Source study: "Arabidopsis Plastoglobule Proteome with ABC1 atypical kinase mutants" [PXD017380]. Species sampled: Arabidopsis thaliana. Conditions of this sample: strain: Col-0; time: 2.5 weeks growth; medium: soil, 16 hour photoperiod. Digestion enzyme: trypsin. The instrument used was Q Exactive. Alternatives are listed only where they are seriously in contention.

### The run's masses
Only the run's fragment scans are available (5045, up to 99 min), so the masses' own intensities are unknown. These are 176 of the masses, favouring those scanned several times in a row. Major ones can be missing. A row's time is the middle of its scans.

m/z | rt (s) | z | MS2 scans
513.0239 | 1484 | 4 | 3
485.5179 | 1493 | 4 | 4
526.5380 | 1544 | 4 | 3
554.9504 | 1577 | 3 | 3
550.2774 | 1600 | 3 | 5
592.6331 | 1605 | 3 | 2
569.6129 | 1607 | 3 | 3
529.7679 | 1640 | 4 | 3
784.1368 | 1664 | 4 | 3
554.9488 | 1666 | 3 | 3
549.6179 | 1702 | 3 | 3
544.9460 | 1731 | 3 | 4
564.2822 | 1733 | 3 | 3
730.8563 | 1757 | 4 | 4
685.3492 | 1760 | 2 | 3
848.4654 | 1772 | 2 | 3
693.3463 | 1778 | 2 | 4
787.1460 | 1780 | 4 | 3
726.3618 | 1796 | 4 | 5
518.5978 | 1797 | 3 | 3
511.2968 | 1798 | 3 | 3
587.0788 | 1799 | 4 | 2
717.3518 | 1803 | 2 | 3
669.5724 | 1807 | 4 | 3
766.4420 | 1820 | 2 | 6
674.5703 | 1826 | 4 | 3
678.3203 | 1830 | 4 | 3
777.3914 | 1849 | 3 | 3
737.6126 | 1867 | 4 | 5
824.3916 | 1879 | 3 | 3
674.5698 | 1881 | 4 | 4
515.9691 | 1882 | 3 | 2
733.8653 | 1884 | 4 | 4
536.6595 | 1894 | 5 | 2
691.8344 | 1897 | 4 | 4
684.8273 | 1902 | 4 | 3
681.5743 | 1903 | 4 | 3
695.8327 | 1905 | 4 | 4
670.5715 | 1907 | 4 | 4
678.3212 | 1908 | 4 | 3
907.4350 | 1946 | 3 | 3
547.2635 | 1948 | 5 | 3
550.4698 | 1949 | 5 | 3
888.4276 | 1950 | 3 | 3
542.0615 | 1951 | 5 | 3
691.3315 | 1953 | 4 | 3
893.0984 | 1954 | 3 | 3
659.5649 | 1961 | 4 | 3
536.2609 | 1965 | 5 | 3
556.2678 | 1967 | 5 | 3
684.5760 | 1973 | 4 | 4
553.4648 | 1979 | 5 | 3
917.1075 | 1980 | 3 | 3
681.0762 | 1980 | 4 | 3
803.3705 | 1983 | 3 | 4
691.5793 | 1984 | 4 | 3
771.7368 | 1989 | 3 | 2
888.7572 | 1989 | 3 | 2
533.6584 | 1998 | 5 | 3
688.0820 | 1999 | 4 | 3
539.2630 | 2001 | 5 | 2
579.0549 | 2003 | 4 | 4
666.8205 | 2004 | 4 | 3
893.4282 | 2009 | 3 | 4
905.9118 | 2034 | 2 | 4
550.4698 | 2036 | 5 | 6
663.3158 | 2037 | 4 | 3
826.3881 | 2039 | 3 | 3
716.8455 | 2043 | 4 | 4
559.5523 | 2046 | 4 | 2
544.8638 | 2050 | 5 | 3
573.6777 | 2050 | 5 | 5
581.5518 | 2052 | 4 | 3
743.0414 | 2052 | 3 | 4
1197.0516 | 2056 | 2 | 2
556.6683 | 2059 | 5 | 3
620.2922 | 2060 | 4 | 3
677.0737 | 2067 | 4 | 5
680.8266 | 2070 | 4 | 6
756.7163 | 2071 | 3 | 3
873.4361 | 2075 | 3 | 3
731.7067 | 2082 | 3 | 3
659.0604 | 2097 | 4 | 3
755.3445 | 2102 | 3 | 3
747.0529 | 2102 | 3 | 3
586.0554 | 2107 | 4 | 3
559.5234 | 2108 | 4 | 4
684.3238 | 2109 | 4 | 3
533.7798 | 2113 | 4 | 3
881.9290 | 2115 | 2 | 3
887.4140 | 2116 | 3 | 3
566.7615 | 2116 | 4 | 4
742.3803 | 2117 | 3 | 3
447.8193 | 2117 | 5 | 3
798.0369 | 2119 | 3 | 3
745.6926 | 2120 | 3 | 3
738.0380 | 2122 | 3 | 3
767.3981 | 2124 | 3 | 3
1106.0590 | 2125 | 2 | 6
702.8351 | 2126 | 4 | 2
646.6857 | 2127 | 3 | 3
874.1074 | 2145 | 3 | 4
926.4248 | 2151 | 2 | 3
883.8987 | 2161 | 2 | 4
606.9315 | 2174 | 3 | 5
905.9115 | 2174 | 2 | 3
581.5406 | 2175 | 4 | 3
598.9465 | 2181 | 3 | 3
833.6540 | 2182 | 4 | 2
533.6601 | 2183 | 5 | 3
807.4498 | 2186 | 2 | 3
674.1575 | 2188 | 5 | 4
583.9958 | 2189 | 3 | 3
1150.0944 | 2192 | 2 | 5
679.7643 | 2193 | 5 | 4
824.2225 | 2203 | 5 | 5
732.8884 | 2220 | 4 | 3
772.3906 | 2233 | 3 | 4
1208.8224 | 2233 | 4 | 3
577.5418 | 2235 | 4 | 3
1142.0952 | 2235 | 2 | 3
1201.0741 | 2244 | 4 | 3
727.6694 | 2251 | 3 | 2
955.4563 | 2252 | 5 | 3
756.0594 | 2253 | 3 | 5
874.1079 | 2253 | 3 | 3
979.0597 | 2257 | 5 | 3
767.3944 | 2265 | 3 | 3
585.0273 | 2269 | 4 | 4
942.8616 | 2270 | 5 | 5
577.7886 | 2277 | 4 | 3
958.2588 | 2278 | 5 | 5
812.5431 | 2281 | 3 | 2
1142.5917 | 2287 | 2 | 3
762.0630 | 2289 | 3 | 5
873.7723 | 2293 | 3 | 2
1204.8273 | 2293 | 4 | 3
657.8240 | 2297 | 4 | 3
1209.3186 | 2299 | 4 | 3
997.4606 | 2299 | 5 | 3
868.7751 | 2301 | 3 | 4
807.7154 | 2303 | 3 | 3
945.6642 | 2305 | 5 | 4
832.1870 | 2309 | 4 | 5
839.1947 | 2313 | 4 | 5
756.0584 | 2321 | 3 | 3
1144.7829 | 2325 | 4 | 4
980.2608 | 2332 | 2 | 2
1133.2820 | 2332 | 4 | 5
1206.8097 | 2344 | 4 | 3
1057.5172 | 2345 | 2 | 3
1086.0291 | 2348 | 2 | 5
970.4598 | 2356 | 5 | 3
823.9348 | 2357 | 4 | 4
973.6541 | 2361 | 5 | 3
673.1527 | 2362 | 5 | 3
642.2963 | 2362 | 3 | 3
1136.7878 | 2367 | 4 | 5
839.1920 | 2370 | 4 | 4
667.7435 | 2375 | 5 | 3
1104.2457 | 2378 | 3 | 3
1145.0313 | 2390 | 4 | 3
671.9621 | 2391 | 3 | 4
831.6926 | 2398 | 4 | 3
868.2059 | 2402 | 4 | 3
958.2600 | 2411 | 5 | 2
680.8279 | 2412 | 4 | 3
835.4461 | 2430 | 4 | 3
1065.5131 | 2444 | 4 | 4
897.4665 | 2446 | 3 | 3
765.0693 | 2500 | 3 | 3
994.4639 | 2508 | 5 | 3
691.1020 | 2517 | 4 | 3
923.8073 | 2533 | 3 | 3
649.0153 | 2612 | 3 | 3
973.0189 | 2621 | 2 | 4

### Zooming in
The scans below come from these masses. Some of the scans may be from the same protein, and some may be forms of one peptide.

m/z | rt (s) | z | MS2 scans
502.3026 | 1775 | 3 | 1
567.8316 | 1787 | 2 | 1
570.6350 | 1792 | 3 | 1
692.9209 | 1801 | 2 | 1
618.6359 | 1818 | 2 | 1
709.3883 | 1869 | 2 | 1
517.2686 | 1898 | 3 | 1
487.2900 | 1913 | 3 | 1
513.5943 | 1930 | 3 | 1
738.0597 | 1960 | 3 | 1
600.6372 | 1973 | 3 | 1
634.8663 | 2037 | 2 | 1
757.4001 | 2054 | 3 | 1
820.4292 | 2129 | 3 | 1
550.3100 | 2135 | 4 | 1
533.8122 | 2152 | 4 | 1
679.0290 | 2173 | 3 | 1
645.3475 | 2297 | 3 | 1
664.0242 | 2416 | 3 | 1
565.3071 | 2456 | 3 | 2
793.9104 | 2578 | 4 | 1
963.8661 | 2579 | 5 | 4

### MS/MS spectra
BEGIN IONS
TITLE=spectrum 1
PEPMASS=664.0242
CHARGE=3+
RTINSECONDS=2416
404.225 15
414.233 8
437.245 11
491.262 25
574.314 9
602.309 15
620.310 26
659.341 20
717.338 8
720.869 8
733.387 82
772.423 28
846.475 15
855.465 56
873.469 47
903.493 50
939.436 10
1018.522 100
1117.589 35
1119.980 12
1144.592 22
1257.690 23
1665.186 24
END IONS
Ranked matches:
  KSSVAEGLTVDGILESWAK (firm)
Assigned peaks: 404.23: y3, 437.25: b9^2, 491.26: y4, 602.31: b6, 620.31: y5, 659.34: b7, 733.39: y6, 772.42: b8, 846.48: y7, 855.47: b9-H2O, 873.47: b9, 903.49: y8, 1018.52: y9, 1117.59: y10, 1144.59: b12, 1257.69: b13

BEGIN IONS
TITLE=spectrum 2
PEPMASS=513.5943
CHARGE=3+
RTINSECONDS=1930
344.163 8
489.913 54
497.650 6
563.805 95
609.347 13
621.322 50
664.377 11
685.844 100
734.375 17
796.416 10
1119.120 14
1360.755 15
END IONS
Ranked matches:
  APEN[Deamidated]FRVDYAISR (good)
Assigned peaks: 489.91: y12^3, 563.81: y9^2, 609.35: y5, 621.32: y10^2, 685.84: y11^2, 734.38: y12^2

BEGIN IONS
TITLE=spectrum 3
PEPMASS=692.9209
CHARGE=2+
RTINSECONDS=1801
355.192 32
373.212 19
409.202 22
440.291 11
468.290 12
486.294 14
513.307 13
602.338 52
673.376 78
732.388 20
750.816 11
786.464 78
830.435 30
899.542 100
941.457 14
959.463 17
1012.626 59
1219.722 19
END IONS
Ranked matches:
  SVSVILLAGGQGKR (good)
Assigned peaks: 355.19: b4-H2O, 373.21: b4, 468.29: b5-H2O, 486.29: b5, 602.34: y6, 673.38: y7, 786.46: y8, 899.54: y9, 1012.63: y10

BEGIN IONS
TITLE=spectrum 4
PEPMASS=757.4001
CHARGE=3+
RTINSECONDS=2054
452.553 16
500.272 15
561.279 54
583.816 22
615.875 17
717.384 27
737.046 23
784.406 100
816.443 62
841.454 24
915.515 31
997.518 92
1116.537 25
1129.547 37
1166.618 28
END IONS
Ranked matches:
  YLGQQLGSGSLHNVVGVPMSAR (good)
Assigned peaks: 561.28: y5, 583.82: y11^2, 717.38: y7, 784.41: y16^2, 816.44: y8, 915.52: y9, 997.52: y20^2, 1166.62: y11

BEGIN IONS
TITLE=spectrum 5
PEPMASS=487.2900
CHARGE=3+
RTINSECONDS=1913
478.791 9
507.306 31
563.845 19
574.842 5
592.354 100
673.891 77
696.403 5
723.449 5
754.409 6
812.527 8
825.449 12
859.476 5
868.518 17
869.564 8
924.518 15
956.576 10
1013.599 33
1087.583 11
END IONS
Ranked matches:
  IYGLGSGPKVEVLK (good)
Assigned peaks: 478.79: y9^2, 507.31: y10^2, 563.85: y11^2, 592.35: y12^2, 673.89: y13^2, 812.53: y7, 956.58: y9, 1013.60: y10

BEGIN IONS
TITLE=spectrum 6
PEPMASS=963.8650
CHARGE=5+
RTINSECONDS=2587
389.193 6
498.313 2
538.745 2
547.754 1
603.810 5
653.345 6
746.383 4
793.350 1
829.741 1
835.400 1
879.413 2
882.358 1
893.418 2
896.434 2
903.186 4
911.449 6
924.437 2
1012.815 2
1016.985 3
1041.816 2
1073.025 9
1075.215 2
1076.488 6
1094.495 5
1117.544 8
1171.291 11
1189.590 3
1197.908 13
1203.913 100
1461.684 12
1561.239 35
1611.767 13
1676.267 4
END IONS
Ranked matches: unidentified

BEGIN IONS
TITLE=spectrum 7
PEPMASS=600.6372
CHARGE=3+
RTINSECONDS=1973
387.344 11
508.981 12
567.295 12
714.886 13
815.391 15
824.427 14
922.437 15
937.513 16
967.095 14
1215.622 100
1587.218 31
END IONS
Ranked matches:
  VADEAVFMIKEEQYK (good)
Assigned peaks: 815.39: y13^2, 824.43: y6, 937.51: y7, 1215.62: y9

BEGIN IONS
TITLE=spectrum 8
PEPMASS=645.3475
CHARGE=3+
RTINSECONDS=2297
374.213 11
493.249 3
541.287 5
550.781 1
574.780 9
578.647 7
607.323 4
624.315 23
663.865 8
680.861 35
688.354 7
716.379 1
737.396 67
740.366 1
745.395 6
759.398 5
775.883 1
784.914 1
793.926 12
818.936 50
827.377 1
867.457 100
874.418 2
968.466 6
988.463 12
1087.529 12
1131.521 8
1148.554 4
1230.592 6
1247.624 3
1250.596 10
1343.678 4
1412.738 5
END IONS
Ranked matches:
  TVPYLIVYGTAYRDRF (good)
Assigned peaks: 493.25: y8^2, 574.78: y9^2, 624.32: y10^2, 680.86: y11^2, 737.40: y12^2, 818.94: y13^2, 867.46: y14^2, 968.47: y8-NH3, 1131.52: y9-NH3, 1148.55: y9, 1230.59: y10-NH3, 1247.62: y10, 1343.68: y11-NH3

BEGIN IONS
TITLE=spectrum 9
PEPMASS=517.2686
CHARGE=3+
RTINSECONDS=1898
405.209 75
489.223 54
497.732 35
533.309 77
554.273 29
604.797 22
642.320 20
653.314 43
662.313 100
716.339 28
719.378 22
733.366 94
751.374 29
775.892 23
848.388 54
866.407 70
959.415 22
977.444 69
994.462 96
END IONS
Ranked matches:
  LIDTLQDW[Dioxidation]KTER (good)
Assigned peaks: 405.21: y3, 489.22: y7-NH3^2, 497.73: y7^2, 533.31: y4, 554.27: y8^2, 604.80: y9^2, 653.31: y10-H2O^2, 662.31: y10^2, 733.37: y5-H2O, 751.37: y5, 848.39: y6-H2O, 866.41: y6, 977.44: y7-NH3, 994.46: y7

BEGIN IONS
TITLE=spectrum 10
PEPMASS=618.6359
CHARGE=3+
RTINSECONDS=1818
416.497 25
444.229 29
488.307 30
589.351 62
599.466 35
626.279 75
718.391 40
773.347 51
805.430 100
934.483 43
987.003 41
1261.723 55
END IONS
Ranked matches:
  EADEKAFQESETEVLK via the M+1 peak (good)
Assigned peaks: 488.31: y4, 589.35: y5, 626.28: b6-H2O, 718.39: y6, 773.35: b7-H2O, 805.43: y7, 934.48: y8

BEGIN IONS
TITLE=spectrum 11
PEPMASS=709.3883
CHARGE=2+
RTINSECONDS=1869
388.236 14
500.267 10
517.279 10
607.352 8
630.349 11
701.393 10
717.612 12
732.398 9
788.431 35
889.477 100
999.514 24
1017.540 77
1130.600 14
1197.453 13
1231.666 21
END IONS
Ranked matches:
  SVTLQTSALEGGVR (firm)
Assigned peaks: 388.24: y4, 500.27: y10-H2O^2, 517.28: y5, 630.35: b6, 701.39: y7, 788.43: y8, 889.48: y9, 999.51: y10-H2O, 1017.54: y10, 1130.60: y11, 1231.67: y12

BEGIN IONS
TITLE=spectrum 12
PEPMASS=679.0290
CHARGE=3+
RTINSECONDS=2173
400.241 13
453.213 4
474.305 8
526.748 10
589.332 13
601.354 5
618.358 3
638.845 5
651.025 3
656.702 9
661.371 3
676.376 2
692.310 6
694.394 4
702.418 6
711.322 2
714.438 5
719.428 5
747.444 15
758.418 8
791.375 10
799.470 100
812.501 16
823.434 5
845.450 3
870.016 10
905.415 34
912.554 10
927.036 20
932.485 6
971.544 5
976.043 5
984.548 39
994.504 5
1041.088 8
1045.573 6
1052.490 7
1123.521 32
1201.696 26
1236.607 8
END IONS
Ranked matches:
  KGSGMSSGVNFAIPIDTVVR (good)
Assigned peaks: 400.24: y7^2, 453.21: b10^2, 474.31: y4, 526.75: b11^2, 589.33: y5, 692.31: b8, 702.42: y6, 791.38: b9, 799.47: y7, 905.42: b10, 912.55: y8, 1052.49: b11, 1123.52: b12, 1236.61: b13

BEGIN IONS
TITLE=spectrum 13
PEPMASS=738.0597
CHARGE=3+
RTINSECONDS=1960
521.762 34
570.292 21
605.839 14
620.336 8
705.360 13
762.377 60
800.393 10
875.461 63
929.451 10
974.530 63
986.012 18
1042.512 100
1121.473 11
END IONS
Ranked matches:
  IETEGRELNPVVLGTSNDLR (good)
Assigned peaks: 521.76: b9^2, 570.29: b10^2, 705.36: y6, 762.38: y7, 875.46: y8, 974.53: y9, 1042.51: b9

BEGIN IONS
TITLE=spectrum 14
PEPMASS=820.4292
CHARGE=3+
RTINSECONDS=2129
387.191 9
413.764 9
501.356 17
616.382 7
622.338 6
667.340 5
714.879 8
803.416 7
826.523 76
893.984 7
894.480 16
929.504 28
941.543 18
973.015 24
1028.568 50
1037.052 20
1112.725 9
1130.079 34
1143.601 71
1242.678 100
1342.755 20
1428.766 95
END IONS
Ranked matches:
  SLADQSASTGISVVDSDPIDVVKR (firm)
Assigned peaks: 387.19: b4, 413.76: y7^2, 501.36: y4, 616.38: y5, 714.88: y13^2, 826.52: y7, 893.98: y17^2, 929.50: y18^2, 941.54: y8, 973.02: y19^2, 1028.57: y9, 1037.05: y20^2, 1130.08: y22^2, 1143.60: y10, 1242.68: y11, 1428.77: y13

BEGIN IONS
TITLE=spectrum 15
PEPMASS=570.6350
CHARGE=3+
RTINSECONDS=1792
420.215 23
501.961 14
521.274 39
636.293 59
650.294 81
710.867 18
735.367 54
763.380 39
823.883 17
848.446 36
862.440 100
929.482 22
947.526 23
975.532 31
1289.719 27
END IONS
Ranked matches:
  SRYNEIVIVDTASSR (firm)
Assigned peaks: 420.22: y4, 521.27: y5, 636.29: y6, 650.29: b5, 735.37: y7, 763.38: b6, 848.45: y8, 862.44: b7, 947.53: y9, 975.53: b8

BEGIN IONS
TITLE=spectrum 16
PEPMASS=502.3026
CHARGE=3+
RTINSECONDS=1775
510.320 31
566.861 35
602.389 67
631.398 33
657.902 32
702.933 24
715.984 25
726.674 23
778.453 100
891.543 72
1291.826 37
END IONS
Ranked matches:
  TAEAIKLFGGKITR (good)
Assigned peaks: 510.32: y9^2, 566.86: y10^2, 602.39: y11^2, 631.40: y6, 657.90: y12-H2O^2, 778.45: y7, 891.54: y8

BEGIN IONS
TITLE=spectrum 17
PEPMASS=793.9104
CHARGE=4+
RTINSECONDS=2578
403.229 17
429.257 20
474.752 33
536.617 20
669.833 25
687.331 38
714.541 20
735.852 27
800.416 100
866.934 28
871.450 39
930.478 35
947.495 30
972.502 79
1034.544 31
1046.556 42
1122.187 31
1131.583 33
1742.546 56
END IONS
Ranked matches:
  DIKEKYSGISYADLFQLASATAIEEAGGPK (tentative)
Assigned peaks: 669.83: b12-NH3^2, 687.33: y7, 735.85: b13^2, 800.42: y8, 871.45: y9, 972.50: y10, 1034.54: b9

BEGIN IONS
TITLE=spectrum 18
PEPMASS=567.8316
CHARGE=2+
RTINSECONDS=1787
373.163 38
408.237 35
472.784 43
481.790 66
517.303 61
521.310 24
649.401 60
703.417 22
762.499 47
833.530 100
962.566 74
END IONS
Ranked matches:
  TAEAIKLFGGK (firm)
Assigned peaks: 472.78: y9-H2O^2, 481.79: y9^2, 517.30: y10^2, 521.31: y5, 649.40: y6, 762.50: y7, 833.53: y8, 962.57: y9

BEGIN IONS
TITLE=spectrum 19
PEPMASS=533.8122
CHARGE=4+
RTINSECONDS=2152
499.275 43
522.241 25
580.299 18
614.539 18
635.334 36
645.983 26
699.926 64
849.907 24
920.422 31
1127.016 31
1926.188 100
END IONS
Ranked matches:
  HAANAGLVNALNLIKDIKEK (tentative)
Assigned peaks: 522.24: b6, 635.33: b7, 699.93: y12^2

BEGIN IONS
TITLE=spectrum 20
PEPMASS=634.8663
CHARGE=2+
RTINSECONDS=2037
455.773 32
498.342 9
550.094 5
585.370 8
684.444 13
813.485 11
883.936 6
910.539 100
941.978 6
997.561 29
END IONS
Ranked matches:
  ASLSPEVSPLLR (firm)
Assigned peaks: 455.77: y8^2, 498.34: y4, 585.37: y5, 684.44: y6, 813.49: y7, 910.54: y8

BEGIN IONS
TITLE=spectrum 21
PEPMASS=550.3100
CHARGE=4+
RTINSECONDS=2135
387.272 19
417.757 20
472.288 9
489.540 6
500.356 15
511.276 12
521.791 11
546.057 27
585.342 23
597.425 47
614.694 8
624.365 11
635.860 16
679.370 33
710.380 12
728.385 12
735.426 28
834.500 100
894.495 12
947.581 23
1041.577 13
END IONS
Ranked matches:
  EDIKELLSTKFC[Carbamidomethyl]HPILVR (good)
Assigned peaks: 387.27: y3, 500.36: y4, 546.06: parent-NH3^4, 585.34: y9^2, 635.86: y10^2, 679.37: y11^2, 710.38: b6-H2O, 728.39: b6, 894.50: y7, 1041.58: y8

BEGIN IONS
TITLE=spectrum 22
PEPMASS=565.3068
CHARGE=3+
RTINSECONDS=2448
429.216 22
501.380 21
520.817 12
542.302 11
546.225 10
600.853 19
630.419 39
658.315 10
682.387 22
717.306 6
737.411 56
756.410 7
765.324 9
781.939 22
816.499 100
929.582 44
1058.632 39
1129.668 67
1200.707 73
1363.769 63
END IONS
Ranked matches:
  MAQYAAELWELLKK (firm)
Assigned peaks: 429.22: internal-ELW, 501.38: y4, 520.82: y8-H2O^2, 542.30: internal-LWEL, 600.85: y10^2, 630.42: y5, 682.39: y11^2, 737.41: y12-H2O^2, 765.32: b7, 781.94: y13^2, 816.50: y6, 929.58: y7, 1058.63: y8, 1129.67: y9, 1200.71: y10, 1363.77: y11

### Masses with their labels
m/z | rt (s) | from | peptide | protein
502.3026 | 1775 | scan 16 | TAEAIKLFGGKITR | At1g67280
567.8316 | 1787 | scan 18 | TAEAIKLFGGK | At1g67280
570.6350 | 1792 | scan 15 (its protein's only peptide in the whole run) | SRYNEIVIVDTASSR | hypothetical protein (A0A7G2FDM0) (rests on one peptide)
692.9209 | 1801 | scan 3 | SVSVILLAGGQGKR | ISPD
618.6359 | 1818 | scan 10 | EADEKAFQESETEVLK via the M+1 peak | SKL1
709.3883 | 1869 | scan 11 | SVTLQTSALEGGVR | RPI4
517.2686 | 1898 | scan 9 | LIDTLQDW[Dioxidation]KTER | At4g39970
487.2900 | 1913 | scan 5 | IYGLGSGPKVEVLK | Ribosomal RNA small subunit methyltransferase G (A0A178W200)
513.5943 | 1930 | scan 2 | APEN[Deamidated]FRVDYAISR | LFNR2
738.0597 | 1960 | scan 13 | IETEGRELNPVVLGTSNDLR | DEGP5
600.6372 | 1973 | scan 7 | VADEAVFMIKEEQYK | RPI4
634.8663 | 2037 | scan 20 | ASLSPEVSPLLR | RPI4
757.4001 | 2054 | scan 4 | YLGQQLGSGSLHNVVGVPMSAR | RPI4
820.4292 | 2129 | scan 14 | SLADQSASTGISVVDSDPIDVVKR | SKL1
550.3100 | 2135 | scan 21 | EDIKELLSTKFC[Carbamidomethyl]HPILVR | APXS
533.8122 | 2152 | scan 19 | HAANAGLVNALNLIKDIKEK (uncertain) | APXS, if the peptide is right
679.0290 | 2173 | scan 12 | KGSGMSSGVNFAIPIDTVVR | DEGP5
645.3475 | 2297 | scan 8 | TVPYLIVYGTAYRDRF | DEGP5
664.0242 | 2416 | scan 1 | KSSVAEGLTVDGILESWAK | Ribosomal RNA small subunit methyltransferase G (A0A178W200)
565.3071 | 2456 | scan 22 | MAQYAAELWELLKK | LFNR2
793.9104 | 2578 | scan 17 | DIKEKYSGISYADLFQLASATAIEEAGGPK (uncertain) | APXS, if the peptide is right
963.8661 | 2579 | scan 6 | unlabelled | -

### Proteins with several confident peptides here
- Scans 1 and 5: 2 peptides of Ribosomal RNA small subunit methyltransferase G (At2g45990, A0A178W200). These scans cover residues 81-99 and 183-196 of its 268 residues.
- Scans 2 and 22: 2 peptides of Ferredoxin--NADP reductase, leaf isozyme 2, chloroplastic (LFNR2, Q8W493). These scans cover residues 278-290 and 306-319 of its 369 residues.
- Scans 4, 7, 11 and 20: 4 peptides of Probable ribose-5-phosphate isomerase 4, chloroplastic (RPI4, Q9FI13). These scans cover residues 31-42, 72-93, 154-168 and 275-288 of its 296 residues.
- Scans 8, 12 and 13: 3 peptides of Protease Do-like 5, chloroplastic (DEGP5, Q9SEL7). These scans cover residues 194-213 and 288-323 of its 323 residues.
- Scans 10 and 14: 2 peptides of Probable inactive shikimate kinase like 1, chloroplastic (SKL1, Q9LW20). These scans cover residues 55-78 and 139-154 of its 280 residues.
- Scans 16 and 18: 2 peptides of Probable lactoylglutathione lyase, chloroplastic (At1g67280, Q8W593). These scans cover residues 301-314 of its 350 residues.